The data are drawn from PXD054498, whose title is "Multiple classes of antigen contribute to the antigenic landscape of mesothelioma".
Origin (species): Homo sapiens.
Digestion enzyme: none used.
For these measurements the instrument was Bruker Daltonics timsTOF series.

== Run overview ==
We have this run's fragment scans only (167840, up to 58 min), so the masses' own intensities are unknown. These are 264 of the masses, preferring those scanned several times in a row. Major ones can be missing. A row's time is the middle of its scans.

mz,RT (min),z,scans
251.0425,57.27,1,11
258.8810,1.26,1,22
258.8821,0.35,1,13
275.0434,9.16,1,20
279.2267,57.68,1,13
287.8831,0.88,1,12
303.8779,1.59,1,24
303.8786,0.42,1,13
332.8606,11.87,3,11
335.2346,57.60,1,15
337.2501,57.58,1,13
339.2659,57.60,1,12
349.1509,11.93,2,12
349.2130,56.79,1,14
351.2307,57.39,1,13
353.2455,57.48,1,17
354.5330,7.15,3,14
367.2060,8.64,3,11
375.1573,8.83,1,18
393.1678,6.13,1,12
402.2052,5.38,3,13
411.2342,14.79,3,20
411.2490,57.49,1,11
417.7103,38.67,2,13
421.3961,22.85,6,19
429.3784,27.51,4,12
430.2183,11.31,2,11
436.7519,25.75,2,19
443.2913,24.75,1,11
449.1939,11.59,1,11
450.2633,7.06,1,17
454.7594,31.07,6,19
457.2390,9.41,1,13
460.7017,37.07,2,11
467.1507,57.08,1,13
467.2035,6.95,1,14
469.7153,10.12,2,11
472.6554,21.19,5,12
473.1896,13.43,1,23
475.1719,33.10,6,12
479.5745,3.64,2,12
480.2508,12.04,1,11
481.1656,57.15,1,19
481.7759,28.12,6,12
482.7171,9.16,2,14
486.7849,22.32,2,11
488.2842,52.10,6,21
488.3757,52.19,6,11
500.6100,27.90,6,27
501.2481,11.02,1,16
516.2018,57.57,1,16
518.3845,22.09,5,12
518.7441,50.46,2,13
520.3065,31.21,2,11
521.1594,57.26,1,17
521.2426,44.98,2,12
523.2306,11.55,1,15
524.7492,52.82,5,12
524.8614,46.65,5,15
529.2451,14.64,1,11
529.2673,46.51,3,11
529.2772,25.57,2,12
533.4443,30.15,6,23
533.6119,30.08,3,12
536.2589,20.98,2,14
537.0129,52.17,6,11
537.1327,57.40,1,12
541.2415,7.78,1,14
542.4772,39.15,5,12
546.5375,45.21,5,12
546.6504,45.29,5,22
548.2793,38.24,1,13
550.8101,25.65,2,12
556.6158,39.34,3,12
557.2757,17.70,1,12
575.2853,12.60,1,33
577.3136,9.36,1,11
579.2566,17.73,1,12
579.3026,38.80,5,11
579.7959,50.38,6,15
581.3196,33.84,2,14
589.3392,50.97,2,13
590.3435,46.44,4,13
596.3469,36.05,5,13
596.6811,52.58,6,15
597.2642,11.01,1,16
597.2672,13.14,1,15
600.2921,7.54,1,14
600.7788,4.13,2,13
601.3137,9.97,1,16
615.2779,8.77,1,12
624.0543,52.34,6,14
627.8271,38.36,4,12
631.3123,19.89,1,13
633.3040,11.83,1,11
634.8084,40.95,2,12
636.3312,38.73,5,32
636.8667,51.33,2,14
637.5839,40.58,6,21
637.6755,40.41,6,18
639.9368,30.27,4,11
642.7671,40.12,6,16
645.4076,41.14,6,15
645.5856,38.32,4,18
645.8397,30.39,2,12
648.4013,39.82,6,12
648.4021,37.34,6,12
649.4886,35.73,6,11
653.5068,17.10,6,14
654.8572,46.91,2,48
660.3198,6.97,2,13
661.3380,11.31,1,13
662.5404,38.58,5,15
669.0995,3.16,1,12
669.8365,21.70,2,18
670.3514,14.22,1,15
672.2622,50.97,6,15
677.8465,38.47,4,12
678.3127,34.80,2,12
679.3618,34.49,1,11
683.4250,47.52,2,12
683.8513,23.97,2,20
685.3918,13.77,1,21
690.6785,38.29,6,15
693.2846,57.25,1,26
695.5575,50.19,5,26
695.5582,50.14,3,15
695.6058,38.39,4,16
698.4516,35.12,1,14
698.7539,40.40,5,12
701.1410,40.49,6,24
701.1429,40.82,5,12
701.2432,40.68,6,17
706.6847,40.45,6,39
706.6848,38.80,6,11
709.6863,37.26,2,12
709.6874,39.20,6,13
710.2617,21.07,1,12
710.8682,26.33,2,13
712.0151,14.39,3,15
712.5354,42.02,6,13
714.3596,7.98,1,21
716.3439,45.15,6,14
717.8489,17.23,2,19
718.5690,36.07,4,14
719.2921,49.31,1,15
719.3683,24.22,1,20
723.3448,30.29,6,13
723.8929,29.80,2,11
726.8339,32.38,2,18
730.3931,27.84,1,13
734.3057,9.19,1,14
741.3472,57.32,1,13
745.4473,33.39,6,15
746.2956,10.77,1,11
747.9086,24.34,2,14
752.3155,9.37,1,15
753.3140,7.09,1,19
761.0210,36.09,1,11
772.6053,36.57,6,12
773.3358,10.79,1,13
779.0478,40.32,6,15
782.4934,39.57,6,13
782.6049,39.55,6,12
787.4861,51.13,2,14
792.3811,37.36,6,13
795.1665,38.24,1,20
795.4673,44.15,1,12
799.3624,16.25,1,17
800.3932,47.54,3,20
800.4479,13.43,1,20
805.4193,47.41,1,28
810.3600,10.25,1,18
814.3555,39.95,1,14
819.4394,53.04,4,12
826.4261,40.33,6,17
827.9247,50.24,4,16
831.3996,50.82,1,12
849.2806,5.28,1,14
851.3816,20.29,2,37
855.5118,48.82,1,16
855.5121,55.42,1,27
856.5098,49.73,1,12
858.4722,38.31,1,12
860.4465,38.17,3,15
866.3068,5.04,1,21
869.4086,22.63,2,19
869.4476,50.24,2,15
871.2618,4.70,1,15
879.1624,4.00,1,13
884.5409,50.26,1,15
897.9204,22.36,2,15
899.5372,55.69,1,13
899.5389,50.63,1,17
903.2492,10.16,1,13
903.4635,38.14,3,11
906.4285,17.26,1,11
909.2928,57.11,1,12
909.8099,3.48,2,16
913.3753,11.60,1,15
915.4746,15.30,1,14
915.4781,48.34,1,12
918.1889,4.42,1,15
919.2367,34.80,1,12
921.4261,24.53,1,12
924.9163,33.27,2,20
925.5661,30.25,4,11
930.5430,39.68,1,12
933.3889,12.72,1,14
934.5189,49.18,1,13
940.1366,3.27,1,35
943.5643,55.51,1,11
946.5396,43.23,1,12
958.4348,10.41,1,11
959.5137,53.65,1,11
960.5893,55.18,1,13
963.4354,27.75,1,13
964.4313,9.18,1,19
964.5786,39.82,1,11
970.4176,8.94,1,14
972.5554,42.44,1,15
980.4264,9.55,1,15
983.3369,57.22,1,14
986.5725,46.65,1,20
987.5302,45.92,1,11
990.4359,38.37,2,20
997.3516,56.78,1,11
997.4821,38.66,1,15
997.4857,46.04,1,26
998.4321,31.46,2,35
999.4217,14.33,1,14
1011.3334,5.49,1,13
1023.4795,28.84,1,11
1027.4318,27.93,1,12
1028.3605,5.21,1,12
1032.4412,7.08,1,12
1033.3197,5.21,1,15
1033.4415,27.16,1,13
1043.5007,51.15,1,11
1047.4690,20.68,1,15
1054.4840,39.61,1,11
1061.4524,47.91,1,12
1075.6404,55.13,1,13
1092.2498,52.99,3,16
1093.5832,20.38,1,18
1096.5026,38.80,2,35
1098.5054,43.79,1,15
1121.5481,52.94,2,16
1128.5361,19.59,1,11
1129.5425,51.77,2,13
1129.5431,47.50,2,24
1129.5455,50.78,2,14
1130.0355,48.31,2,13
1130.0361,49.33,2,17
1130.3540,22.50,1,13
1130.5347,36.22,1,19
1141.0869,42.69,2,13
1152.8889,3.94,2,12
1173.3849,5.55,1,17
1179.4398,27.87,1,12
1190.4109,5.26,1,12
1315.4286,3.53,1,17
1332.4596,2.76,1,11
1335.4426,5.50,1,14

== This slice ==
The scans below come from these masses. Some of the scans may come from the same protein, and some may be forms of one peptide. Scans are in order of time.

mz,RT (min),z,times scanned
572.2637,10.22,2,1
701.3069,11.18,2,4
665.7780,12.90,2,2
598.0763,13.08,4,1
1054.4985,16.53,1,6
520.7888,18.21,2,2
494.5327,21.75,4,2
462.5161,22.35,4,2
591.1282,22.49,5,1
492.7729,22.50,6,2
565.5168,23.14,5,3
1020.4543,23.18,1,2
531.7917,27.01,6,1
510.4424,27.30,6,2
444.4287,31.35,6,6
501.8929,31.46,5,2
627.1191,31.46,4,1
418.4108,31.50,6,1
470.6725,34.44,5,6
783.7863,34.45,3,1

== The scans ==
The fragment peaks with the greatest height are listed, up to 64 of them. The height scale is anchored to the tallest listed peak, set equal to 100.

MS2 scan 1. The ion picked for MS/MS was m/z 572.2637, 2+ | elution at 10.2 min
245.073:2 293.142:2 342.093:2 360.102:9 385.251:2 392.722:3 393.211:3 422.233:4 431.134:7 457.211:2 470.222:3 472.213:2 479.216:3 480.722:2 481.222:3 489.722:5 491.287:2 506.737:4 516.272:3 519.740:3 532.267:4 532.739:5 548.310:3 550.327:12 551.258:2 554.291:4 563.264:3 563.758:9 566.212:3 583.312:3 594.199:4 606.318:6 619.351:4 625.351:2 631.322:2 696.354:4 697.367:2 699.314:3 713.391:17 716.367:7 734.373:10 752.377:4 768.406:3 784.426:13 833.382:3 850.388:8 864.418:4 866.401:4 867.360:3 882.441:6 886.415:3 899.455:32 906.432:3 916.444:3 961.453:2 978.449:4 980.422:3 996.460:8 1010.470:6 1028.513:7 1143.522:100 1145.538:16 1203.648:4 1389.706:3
Match: DEDAYKKQF [0.99]
Source protein: Large ribosomal subunit protein uL18 (RPL5, P46777)
Peak identities: 245.07: b2, 342.09: b3-H2O, 360.10: b3, 385.25: int(KKQ), 392.72: y6++, 422.23: y3, 431.13: b4, 480.72: b8-H2O++, 481.22: b8-NH3++, 489.72: b8++, 491.29: int(AYKK), 548.31: int(YKKQ), 550.33: y4, 563.26: precursor-H2O++, 563.76: precursor-NH3++, 566.21: a5, 594.20: b5, 696.35: y5-NH3, 697.37: y5-NH3 isotope, 713.39: y5, 784.43: y6, 833.38: b7-NH3, 850.39: b7, 882.44: y7-NH3, 899.46: y7, 978.45: b8, 1010.47: y8-H2O, 1028.51: y8, 1143.52: precursor

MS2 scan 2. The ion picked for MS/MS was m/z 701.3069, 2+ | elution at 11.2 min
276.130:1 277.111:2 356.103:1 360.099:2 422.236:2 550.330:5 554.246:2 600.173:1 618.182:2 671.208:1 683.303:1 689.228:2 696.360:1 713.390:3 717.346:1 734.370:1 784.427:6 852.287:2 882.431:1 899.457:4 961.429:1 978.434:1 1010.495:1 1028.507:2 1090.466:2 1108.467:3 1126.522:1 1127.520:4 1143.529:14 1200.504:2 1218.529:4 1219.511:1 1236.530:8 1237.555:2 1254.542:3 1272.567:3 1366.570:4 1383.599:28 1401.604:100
Compared with scan 1, the neutral mass is about 258.09 Da heavier. Recurring here: that scan's y3, y4, y5, y6, y7 and y8. Shifted by that mass: that scan's b3 to 618.18 (b5 here), b4 to 689.23 (b6 here), b5 to 852.29 (b7 here), b7 to 1108.47 (b9 here), b8 to 1236.53 (b10 here).
Match: EEDEDAYKKQF [0.99]
Source protein: Large ribosomal subunit protein uL18 (RPL5, P46777)
Peak identities: 276.13: y2-H2O, 277.11: y2-NH3, 356.10: b3-H2O, 360.10: int(DED), 422.24: y3, 550.33: y4, 600.17: b5-H2O, 618.18: b5, 671.21: b6-H2O, 689.23: b6, 696.36: y5-NH3, 713.39: y5, 784.43: y6, 852.29: b7, 882.43: y7-NH3, 899.46: y7, 1010.50: y8-H2O, 1028.51: y8, 1090.47: b9-H2O, 1108.47: b9, 1126.52: y9-NH3, 1143.53: y9, 1218.53: b10-H2O, 1219.51: b10-NH3, 1236.53: b10, 1254.54: y10-H2O, 1272.57: y10, 1401.60: precursor

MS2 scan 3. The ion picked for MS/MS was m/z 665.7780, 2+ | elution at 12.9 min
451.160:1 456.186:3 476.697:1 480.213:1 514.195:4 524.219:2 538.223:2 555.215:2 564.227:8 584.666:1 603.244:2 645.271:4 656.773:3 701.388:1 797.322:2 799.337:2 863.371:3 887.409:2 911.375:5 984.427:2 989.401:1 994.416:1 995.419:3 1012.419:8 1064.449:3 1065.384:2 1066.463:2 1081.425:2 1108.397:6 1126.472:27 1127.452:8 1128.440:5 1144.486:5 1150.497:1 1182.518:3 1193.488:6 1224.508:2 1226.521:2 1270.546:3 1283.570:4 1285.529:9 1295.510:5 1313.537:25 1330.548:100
Match: HEDRQMNTNW [0.99]
Source protein: Zinc finger MIZ domain-containing protein 1 (ZMIZ1, Q9ULJ6) (or a close relative)
Peak identities: 456.19: b7++, 524.22: y8-NH3++, 538.22: b4, 555.22: b9-NH3++, 656.77: precursor-H2O++, 797.32: b6, 911.38: b7, 984.43: a8, 994.42: b8-H2O, 995.42: b8-NH3, 1012.42: b8, 1064.45: y8, 1126.47: b9, 1193.49: y9, 1330.55: precursor

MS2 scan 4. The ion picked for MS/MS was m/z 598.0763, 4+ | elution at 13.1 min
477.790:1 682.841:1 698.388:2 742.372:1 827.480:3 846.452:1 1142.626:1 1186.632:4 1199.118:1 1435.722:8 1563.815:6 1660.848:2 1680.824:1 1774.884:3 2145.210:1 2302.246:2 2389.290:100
Match: KDRVAQKKASFLRAQERAAES [0.90]
Source protein: Large ribosomal subunit protein uL18 (RPL5, P46777)
Peak identities: 477.79: b8++, 682.84: y12++, 698.39: b6, 846.45: y15++, 1142.63: b20++, 1435.72: y13, 1563.82: y14, 2389.29: precursor

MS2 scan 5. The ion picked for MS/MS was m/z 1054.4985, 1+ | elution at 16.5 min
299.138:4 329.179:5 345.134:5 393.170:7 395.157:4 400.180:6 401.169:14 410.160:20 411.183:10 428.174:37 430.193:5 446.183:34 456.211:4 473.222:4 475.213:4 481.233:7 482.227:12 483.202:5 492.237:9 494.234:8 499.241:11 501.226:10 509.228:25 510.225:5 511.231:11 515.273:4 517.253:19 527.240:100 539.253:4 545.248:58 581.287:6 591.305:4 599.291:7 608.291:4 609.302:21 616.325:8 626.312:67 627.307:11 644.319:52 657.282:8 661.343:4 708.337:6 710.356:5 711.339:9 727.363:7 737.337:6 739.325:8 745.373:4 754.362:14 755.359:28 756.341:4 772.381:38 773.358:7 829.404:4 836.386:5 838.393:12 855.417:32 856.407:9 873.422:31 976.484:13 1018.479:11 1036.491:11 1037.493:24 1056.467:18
Match: ETNTVVQTY [0.99]
Source protein: E3 ubiquitin-protein ligase RFWD3 (RFWD3, Q6PCD5)
Peak identities: 329.18: int(VQT), 345.13: b3, 393.17: y3-H2O, 411.18: y3, 428.17: b4-H2O, 446.18: b4, 492.24: y4-H2O, 517.25: a5, 527.24: b5-H2O, 545.25: b5, 591.31: y5-H2O, 609.30: y5, 616.33: a6, 626.31: b6-H2O, 627.31: b6-NH3, 644.32: b6, 710.36: y6, 754.36: b7-H2O, 755.36: b7-NH3, 772.38: b7, 855.42: b8-H2O, 856.41: b8-NH3, 873.42: b8, 1036.49: precursor-H2O, 1037.49: precursor-NH3

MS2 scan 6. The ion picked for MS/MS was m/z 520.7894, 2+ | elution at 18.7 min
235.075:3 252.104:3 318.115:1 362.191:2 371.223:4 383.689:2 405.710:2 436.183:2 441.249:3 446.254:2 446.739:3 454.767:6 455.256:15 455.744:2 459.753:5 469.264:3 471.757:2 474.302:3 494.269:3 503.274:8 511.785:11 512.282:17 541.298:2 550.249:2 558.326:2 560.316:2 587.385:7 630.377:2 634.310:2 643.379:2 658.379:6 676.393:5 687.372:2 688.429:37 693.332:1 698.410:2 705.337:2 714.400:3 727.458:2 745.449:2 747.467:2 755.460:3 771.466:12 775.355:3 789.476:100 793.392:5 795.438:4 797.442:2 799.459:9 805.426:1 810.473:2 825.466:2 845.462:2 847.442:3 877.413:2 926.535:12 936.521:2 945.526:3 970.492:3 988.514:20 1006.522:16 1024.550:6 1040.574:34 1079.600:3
Match: NHTTIRSVL [0.99]
Source protein: E3 ubiquitin-protein ligase RFWD3 (RFWD3, Q6PCD5)
Peak identities: 235.08: b2-NH3, 252.10: b2, 362.19: b6++, 405.71: b7++, 436.18: b4-H2O, 446.74: b8-NH3++, 454.77: y8-H2O++, 455.26: b8++, 474.30: y4, 511.79: precursor-H2O++, 512.28: precursor-NH3++, 550.25: b5-NH3, 587.39: y5, 688.43: y6, 771.47: y7-H2O, 789.48: y7, 793.39: b7-NH3, 926.54: y8, 1040.57: precursor

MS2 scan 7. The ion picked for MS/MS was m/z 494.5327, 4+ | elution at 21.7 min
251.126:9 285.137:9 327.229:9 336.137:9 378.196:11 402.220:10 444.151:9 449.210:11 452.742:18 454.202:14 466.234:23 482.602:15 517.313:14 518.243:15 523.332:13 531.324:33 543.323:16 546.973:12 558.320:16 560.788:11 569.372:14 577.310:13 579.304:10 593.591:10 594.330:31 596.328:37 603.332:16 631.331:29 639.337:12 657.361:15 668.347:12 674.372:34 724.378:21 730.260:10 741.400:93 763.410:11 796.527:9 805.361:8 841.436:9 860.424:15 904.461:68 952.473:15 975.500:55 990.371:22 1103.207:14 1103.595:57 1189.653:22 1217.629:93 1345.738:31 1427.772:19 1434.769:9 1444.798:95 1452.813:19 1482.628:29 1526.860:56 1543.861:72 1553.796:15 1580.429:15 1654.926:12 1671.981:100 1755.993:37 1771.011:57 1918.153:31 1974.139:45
Match: GFVKVVKNKAYFKRYQ [0.99]
Source protein: Large ribosomal subunit protein uL18 (RPL5, P46777)
Peak identities: 449.21: y3-NH3, 452.74: y6++, 466.23: y3, 531.32: b5, 577.31: y4-NH3, 594.33: y4, 724.38: y5-NH3, 741.40: y5, 904.46: y6, 975.50: y7, 1103.60: y8, 1217.63: y9, 1345.74: y10, 1427.77: y11-NH3, 1444.80: y11, 1526.86: y12-NH3, 1543.86: y12, 1654.93: y13-NH3, 1671.98: y13, 1771.01: y14

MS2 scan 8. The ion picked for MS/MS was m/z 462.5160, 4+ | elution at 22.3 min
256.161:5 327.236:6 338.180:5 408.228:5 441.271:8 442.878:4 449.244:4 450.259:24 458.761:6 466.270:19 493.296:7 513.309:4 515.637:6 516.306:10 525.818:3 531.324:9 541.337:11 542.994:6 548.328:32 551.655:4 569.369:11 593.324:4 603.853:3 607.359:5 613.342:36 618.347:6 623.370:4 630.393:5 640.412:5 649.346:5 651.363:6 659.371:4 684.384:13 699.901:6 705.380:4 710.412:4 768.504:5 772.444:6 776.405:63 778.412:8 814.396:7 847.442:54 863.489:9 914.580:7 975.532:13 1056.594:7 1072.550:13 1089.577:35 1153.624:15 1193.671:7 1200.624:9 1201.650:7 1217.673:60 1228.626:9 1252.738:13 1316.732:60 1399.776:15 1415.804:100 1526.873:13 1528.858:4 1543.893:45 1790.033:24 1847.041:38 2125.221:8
Compared with scan 7, this peptide measures about 128.07 Da lighter. Shared peaks include that scan's b5. Moved by the same mass: that scan's y4 to 466.27 (y3 here), y5 to 613.34 (y4 here), y6 to 776.41 (y5 here), y7 to 847.44 (y6 here), y8 to 975.53 (y7 here).
Match: GFVKVVKNKAYFKRY [0.99]
Source protein: Large ribosomal subunit protein uL18 (RPL5, P46777)
Peak identities: 327.24: int(VKV), 338.18: y2, 449.24: y3-NH3, 466.27: y3, 513.31: b5-H2O, 531.32: b5, 548.33: y13+++, 613.34: y4, 630.39: b6, 699.90: y11-NH3++, 772.44: y12++, 776.41: y5, 847.44: y6, 975.53: y7, 1072.55: y8-NH3, 1089.58: y8, 1217.67: y9, 1316.73: y10, 1415.80: y11, 1526.87: y12-NH3, 1543.89: y12, 1790.03: y14, 1847.04: precursor

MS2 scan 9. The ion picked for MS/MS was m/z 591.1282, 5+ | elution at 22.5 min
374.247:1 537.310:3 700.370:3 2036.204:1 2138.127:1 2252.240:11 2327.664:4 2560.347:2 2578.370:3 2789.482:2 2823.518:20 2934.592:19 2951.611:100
Match: FKRYQVKFRRRREGKTDYYARK [0.60]
Source protein: Large ribosomal subunit protein uL18 (RPL5, P46777), if the peptide is right
Peak identities: 374.25: y3, 537.31: y4, 700.37: y5, 2252.24: b17, 2560.35: b19-H2O, 2578.37: b19, 2951.61: precursor

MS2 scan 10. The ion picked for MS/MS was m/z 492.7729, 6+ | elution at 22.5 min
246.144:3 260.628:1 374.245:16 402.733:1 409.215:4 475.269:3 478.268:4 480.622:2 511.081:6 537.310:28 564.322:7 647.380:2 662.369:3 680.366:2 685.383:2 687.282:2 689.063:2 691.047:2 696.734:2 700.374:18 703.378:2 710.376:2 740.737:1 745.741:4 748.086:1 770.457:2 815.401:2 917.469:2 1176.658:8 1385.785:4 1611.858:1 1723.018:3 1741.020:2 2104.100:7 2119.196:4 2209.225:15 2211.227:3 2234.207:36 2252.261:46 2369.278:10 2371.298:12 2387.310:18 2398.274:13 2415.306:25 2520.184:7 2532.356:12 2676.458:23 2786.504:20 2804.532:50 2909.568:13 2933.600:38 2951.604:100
Match: FKRYQVKFRRRREGKTDYYARK [0.90]
Source protein: Large ribosomal subunit protein uL18 (RPL5, P46777)
Peak identities: 374.25: y3, 402.73: b6-H2O++, 537.31: y4, 700.37: y5, 815.40: y6, 2119.20: b16-H2O, 2211.23: y17-H2O, 2252.26: b17, 2387.31: a18, 2398.27: b18-NH3, 2415.31: b18, 2676.46: y20, 2786.50: y21-H2O, 2804.53: y21, 2951.60: precursor

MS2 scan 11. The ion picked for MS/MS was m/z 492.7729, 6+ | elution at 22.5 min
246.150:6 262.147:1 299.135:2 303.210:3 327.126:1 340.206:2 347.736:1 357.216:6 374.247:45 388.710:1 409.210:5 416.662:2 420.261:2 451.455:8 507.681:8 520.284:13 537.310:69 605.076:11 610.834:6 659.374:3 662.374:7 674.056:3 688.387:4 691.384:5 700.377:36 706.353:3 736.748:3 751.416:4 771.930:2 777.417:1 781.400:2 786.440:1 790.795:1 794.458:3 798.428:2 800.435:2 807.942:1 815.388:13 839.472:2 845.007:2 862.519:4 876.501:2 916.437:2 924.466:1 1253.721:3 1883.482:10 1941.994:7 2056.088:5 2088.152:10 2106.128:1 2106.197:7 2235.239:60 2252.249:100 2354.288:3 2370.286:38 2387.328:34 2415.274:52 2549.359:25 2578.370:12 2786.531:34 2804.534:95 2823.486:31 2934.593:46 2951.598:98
Same precursor as scan 10 and at about the same time. Recurring here: that scan's b17, b18, y3, y4, y5, y6 and y21.
Match: FKRYQVKFRRRREGKTDYYARK [0.90]
Source protein: Large ribosomal subunit protein uL18 (RPL5, P46777)
Peak identities: 299.14: int(YY-CO), 303.21: y2, 327.13: int(YY), 357.22: y3-NH3, 374.25: y3, 520.28: y4-NH3, 537.31: y4, 700.38: y5, 706.35: b5-NH3, 751.42: b17+++, 786.44: y18+++, 815.39: y6, 916.44: y7, 1253.72: b9, 2235.24: b17-NH3, 2252.25: b17, 2387.33: a18, 2415.27: b18, 2578.37: b19, 2786.53: y21-H2O, 2804.53: y21, 2951.60: precursor

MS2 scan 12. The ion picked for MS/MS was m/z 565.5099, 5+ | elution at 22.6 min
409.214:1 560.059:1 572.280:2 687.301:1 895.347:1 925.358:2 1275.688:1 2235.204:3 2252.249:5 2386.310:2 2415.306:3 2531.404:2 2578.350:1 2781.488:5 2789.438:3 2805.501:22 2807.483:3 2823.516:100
Compared with scan 10, the neutral mass is about 128.08 Da lighter. The peaks in common include scan 10's b17 and b18. Shifted by that mass: scan 10's y5 to 572.28 (y4 here).
Match: FKRYQVKFRRRREGKTDYYAR [0.60]
Source protein: Large ribosomal subunit protein uL18 (RPL5, P46777), if the peptide is right
Peak identities: 409.21: y3, 572.28: y4, 687.30: y5, 2235.20: b17-NH3, 2252.25: b17, 2415.31: b18, 2578.35: b19, 2823.52: precursor

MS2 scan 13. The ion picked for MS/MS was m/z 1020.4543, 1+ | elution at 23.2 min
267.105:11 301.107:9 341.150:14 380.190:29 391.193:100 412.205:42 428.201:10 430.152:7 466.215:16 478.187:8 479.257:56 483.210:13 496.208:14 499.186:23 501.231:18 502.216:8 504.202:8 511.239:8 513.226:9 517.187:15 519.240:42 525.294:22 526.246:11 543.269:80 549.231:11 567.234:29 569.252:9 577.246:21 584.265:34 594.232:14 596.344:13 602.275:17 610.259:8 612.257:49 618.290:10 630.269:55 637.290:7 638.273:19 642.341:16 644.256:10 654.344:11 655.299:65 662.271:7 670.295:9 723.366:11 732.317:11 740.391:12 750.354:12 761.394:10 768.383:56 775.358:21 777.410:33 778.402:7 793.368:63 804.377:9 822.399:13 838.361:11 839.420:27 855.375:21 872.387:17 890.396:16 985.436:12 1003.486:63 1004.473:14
Match: ESIDGQPGAF [0.90]
Source protein: Large ribosomal subunit protein uL18 (RPL5, P46777)
Peak identities: 301.11: int(DGQ), 391.19: y4, 502.22: b5, 519.24: y5, 602.28: a6, 612.26: b6-H2O, 630.27: b6, 804.38: y8, 838.36: b9-NH3, 855.38: b9

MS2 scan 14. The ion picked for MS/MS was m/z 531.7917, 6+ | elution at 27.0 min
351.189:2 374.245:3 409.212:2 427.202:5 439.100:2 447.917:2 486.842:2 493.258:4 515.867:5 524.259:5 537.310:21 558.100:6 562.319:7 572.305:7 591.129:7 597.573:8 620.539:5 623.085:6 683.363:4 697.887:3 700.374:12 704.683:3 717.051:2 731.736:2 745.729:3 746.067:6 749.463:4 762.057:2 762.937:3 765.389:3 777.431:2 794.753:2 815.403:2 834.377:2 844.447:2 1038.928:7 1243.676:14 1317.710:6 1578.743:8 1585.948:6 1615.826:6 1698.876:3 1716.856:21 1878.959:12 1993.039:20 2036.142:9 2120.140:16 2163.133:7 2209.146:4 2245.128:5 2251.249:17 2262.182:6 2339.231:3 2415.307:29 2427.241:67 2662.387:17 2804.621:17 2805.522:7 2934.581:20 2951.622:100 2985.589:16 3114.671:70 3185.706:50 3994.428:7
Relative to scan 10, this peptide measures about 234.11 Da heavier. The peaks in common include that scan's y3, y4, y5 and y6.
Match: AYFKRYQVKFRRRREGKTDYYARK [0.90]
Source protein: Large ribosomal subunit protein uL18 (RPL5, P46777)
Peak identities: 374.25: y3, 537.31: y4, 700.37: y5, 815.40: y6, 1243.68: b19++, 1698.88: y13, 2339.23: y18-H2O, 2934.58: y22-NH3, 2951.62: y22, 3114.67: y23, 3185.71: precursor

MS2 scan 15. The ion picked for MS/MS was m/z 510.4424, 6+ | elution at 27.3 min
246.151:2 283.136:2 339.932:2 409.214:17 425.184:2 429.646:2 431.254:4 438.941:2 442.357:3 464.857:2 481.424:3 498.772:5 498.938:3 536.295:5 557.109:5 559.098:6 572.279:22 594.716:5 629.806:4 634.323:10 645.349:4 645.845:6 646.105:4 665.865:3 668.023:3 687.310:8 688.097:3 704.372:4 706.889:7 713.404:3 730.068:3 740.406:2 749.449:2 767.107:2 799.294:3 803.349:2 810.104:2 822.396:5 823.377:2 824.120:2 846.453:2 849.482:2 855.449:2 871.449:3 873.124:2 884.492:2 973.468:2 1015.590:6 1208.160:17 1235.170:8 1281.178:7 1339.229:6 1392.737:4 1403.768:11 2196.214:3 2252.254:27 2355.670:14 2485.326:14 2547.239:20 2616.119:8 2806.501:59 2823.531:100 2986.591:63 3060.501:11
Compared with scan 14, this peptide measures about 128.10 Da lighter. Moved by the same mass: that scan's y3 to 246.15 (y2 here), y4 to 409.21 (y3 here), y5 to 572.28 (y4 here), y6 to 687.31 (y5 here), y22 to 2823.53 (y21 here).
Match: AYFKRYQVKFRRRREGKTDYYAR [0.90]
Source protein: Large ribosomal subunit protein uL18 (RPL5, P46777)
Peak identities: 246.15: y2, 409.21: y3, 572.28: y4, 629.81: y10++, 668.02: y15+++, 687.31: y5, 855.45: y13-NH3++, 973.47: y8, 1235.17: b19-NH3++, 1403.77: y21-NH3++, 2252.25: b17-H2O, 2806.50: y21-NH3, 2823.53: y21, 2986.59: y22

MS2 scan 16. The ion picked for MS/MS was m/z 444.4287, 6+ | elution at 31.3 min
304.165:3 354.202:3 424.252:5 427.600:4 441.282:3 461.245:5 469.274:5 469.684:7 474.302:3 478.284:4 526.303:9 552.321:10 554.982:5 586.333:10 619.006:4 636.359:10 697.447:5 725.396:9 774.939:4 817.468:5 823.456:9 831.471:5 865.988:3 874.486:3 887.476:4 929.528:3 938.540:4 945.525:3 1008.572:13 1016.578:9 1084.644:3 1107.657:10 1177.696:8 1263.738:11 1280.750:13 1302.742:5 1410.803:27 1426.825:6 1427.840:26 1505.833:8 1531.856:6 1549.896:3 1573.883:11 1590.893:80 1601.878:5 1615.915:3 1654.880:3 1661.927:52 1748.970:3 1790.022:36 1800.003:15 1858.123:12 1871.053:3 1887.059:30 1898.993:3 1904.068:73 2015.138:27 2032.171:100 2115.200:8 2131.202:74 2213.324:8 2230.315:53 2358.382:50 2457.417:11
Against scan 7, the neutral mass is about 686.43 Da heavier. Shifted by that mass: that scan's y4 to 1280.75 (y9 here), y5 to 1427.84 (y10 here), y6 to 1590.89 (y11 here), y7 to 1661.93 (y12 here), y8 to 1790.02 (y13 here).
Match: GFVKVVKNKAYFKRYQVKFRR [0.99]
Source protein: Large ribosomal subunit protein uL18 (RPL5, P46777)
Peak identities: 304.17: b3, 427.60: y9+++, 441.28: int(VVKN), 461.25: y3-NH3, 474.30: int(FVKV), 478.28: y3, 831.47: y12++, 1016.58: y15++, 1263.74: y9-NH3, 1280.75: y9, 1302.74: y20++, 1410.80: y10-NH3, 1427.84: y10, 1573.88: y11-NH3, 1590.89: y11, 1661.93: y12, 1790.02: y13, 1887.06: y14-NH3, 1904.07: y14, 2015.14: y15-NH3, 2032.17: y15, 2131.20: y16, 2213.32: y17-NH3, 2230.32: y17, 2358.38: y18, 2457.42: y19

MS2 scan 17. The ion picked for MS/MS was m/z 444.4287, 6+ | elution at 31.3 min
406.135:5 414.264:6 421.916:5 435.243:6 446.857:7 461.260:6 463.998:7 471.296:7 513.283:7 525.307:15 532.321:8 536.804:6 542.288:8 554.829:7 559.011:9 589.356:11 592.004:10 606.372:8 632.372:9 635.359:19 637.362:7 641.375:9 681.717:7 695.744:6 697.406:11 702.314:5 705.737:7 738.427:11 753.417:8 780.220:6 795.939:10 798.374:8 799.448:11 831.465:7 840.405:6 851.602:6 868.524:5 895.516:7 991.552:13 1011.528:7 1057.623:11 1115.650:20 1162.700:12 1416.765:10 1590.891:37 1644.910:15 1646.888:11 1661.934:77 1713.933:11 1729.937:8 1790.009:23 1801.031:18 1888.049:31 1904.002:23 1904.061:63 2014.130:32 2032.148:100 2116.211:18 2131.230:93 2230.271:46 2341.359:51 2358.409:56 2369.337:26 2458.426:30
The same precursor as scan 16 and at about the same time. Shared peaks include scan 16's y12, y12++, y13, y14, y15, y16, y17 and y18.
Match: GFVKVVKNKAYFKRYQVKFRR [0.99]
Source protein: Large ribosomal subunit protein uL18 (RPL5, P46777)
Peak identities: 461.26: b12+++, 589.36: y4-NH3, 606.37: y4, 632.37: y9-NH3++, 635.36: y14+++, 795.94: y11++, 831.47: y12++, 895.52: y13++, 1057.62: y16-NH3++, 1115.65: y17++, 1590.89: y11, 1644.91: y12-NH3, 1661.93: y12, 1790.01: y13, 1904.06: y14, 2032.15: y15, 2131.23: y16, 2230.27: y17, 2341.36: y18-NH3, 2358.41: y18

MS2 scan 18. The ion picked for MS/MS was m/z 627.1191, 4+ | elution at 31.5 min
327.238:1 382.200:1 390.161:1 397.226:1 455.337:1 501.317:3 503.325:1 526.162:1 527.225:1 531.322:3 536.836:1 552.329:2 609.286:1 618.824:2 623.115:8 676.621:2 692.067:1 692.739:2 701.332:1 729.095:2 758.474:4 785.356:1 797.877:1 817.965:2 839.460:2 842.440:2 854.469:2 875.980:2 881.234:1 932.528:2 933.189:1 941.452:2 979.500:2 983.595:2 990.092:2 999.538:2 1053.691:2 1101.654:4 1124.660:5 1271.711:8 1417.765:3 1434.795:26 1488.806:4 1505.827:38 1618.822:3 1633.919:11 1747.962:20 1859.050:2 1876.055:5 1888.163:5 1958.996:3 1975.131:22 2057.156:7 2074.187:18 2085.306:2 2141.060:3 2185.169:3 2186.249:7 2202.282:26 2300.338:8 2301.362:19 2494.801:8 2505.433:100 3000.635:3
Against scan 16, the neutral mass is about 156.08 Da lighter. Shifted by that mass: scan 16's y9 to 1124.66 (y8 here), y11 to 1434.80 (y10 here), y12 to 1505.83 (y11 here), y13 to 1633.92 (y12 here), y14 to 1747.96 (y13 here).
Match: GFVKVVKNKAYFKRYQVKFR [0.99]
Source protein: Large ribosomal subunit protein uL18 (RPL5, P46777)
Peak identities: 327.24: int(VKV), 455.34: int(KVVK), 503.33: a5, 531.32: b5, 692.07: y16+++, 983.60: b9-NH3, 1101.65: y17++, 1124.66: y8, 1417.77: y10-NH3, 1434.80: y10, 1488.81: y11-NH3, 1505.83: y11, 1633.92: y12, 1747.96: y13, 1859.05: y14-NH3, 1876.06: y14, 1975.13: y15, 2057.16: y16-NH3, 2074.19: y16, 2202.28: y17, 2301.36: y18, 2505.43: precursor

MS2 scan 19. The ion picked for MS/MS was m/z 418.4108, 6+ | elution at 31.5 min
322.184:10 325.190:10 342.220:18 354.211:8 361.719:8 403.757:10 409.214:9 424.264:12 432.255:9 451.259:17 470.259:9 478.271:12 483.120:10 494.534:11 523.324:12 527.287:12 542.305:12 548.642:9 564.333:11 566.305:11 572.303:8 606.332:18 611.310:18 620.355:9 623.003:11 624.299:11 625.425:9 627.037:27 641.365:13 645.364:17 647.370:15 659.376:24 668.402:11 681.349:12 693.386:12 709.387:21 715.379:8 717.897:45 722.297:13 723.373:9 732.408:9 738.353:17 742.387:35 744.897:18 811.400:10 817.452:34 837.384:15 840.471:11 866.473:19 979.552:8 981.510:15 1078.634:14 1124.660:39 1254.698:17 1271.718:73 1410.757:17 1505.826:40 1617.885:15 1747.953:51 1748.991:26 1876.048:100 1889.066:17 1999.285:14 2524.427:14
Same neutral mass as scan 18, in a different charge state and at about the same time. The peaks in common include scan 18's y8, y11, y13 and y14.
Match: GFVKVVKNKAYFKRYQVKFR [0.99]
Source protein: Large ribosomal subunit protein uL18 (RPL5, P46777)
Peak identities: 322.18: y2, 432.26: b4, 709.39: y10-NH3++, 717.90: y10++, 744.90: y11-NH3++, 817.45: y12++, 840.47: y6, 979.55: y7-NH3, 1124.66: y8, 1254.70: y9-NH3, 1271.72: y9, 1505.83: y11, 1747.95: y13, 1876.05: y14

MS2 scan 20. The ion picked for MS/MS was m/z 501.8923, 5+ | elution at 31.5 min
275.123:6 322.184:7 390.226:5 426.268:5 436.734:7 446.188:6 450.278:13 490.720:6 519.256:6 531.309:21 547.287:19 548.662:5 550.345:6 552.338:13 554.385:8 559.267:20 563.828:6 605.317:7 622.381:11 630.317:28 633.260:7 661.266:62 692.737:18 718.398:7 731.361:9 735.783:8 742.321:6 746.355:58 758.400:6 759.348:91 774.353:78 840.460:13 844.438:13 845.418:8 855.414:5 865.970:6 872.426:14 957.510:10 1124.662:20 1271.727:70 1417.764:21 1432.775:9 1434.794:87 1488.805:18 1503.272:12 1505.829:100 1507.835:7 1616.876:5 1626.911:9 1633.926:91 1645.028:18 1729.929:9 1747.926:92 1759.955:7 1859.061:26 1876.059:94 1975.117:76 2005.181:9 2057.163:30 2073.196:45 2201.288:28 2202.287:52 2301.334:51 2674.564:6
Same neutral mass as scan 19, in a different charge state and at about the same time. Shared peaks include scan 19's y2, y6, y8, y9, y11 and y14.
Match: GFVKVVKNKAYFKRYQVKFR [0.99]
Source protein: Large ribosomal subunit protein uL18 (RPL5, P46777)
Peak identities: 322.18: y2, 450.28: y3, 547.29: int(RYQV), 840.46: y6, 865.97: y13-NH3++, 1124.66: y8, 1271.73: y9, 1417.76: y10-NH3, 1434.79: y10, 1488.81: y11-NH3, 1505.83: y11, 1616.88: y12-NH3, 1633.93: y12, 1859.06: y14-NH3, 1876.06: y14, 1975.12: y15, 2057.16: y16-NH3, 2202.29: y17, 2301.33: y18

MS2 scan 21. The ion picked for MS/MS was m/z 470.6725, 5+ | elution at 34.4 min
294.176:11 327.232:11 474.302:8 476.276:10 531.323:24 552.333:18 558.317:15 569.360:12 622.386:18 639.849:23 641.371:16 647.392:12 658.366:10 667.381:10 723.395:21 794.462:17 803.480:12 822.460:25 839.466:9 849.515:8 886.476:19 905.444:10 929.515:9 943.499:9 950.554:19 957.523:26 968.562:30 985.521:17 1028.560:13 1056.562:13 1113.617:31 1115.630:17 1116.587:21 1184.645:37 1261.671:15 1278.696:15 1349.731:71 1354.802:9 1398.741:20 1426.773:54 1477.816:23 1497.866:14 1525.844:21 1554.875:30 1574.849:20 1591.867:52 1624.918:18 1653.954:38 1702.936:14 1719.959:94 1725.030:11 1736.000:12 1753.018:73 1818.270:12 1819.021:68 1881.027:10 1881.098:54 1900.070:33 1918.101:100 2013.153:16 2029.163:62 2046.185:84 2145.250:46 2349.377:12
Against scan 19, this peptide measures about 156.10 Da lighter. Moved by the same mass, divided by the ion's charge: that scan's y8 to 968.56 (y7 here), y9 to 1115.63 (y8 here), y10++ to 639.85 (y9++ here), y11 to 1349.73 (y10 here), y13 to 1591.87 (y12 here).
Match: GFVKVVKNKAYFKRYQVKF [0.99]
Source protein: Large ribosomal subunit protein uL18 (RPL5, P46777)
Peak identities: 294.18: y2, 327.23: int(VKV), 474.30: int(FVKV), 476.28: y7-NH3++, 531.32: b5, 558.32: y8++, 639.85: y9++, 968.56: y7, 1115.63: y8, 1261.67: y9-NH3, 1278.70: y9, 1349.73: y10, 1477.82: y11, 1574.85: y12-NH3, 1591.87: y12, 1702.94: y13-NH3, 1719.96: y13, 1819.02: y14, 1918.10: y15, 2029.16: y16-NH3, 2046.19: y16, 2145.25: y17

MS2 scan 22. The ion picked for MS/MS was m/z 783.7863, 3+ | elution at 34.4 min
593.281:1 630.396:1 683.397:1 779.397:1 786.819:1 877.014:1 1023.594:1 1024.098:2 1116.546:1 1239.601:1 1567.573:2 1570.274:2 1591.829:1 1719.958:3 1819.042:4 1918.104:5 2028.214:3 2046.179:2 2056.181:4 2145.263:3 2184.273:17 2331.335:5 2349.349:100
Same neutral mass as scan 21, in a different charge state and at about the same time. The peaks in common include scan 21's y13, y14, y15, y16 and y17.
Match: GFVKVVKNKAYFKRYQVKF [0.90]
Source protein: Large ribosomal subunit protein uL18 (RPL5, P46777)
Peak identities: 630.40: b6, 1023.59: y16++, 1024.10: y16++ isotope, 1719.96: y13, 1819.04: y14, 1918.10: y15, 2046.18: y16, 2056.18: b17, 2145.26: y17, 2184.27: b18, 2349.35: precursor

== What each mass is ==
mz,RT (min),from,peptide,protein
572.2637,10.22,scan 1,DEDAYKKQF,RPL5
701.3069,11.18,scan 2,EEDEDAYKKQF,RPL5
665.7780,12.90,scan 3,HEDRQMNTNW,ZMIZ1 (or a close relative)
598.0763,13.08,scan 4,KDRVAQKKASFLRAQERAAES,RPL5
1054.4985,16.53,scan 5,ETNTVVQTY,RFWD3
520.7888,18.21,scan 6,NHTTIRSVL,RFWD3
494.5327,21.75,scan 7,GFVKVVKNKAYFKRYQ,RPL5
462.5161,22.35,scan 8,GFVKVVKNKAYFKRY,RPL5
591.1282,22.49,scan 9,FKRYQVKFRRRREGKTDYYARK (uncertain),"RPL5, if the peptide is right"
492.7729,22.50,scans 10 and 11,FKRYQVKFRRRREGKTDYYARK,RPL5
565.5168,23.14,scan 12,FKRYQVKFRRRREGKTDYYAR (uncertain),"RPL5, if the peptide is right"
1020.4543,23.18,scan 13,ESIDGQPGAF,RPL5
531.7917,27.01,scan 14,AYFKRYQVKFRRRREGKTDYYARK,RPL5
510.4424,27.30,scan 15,AYFKRYQVKFRRRREGKTDYYAR,RPL5
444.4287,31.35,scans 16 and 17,GFVKVVKNKAYFKRYQVKFRR,RPL5
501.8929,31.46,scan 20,GFVKVVKNKAYFKRYQVKFR,RPL5
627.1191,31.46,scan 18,GFVKVVKNKAYFKRYQVKFR,RPL5
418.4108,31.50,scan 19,GFVKVVKNKAYFKRYQVKFR,RPL5
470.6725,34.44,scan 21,GFVKVVKNKAYFKRYQVKF,RPL5
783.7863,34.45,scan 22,GFVKVVKNKAYFKRYQVKF,RPL5

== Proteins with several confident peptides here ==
- Scans 1, 2, 4, 7, 8, 10, 11, 13, 14, 15, 16, 17, 18, 19, 20, 21 and 22: 12 peptides of Large ribosomal subunit protein uL18 (RPL5, P46777). These scans cover residues 2-34, 133-142, 213-223 and 277-297 of its 297 residues. Scans 9 and 12 may belong here too.
- Scans 5 and 6: 2 peptides of E3 ubiquitin-protein ligase RFWD3 (RFWD3, Q6PCD5). These scans cover residues 528-536 and 659-667 of its 774 residues.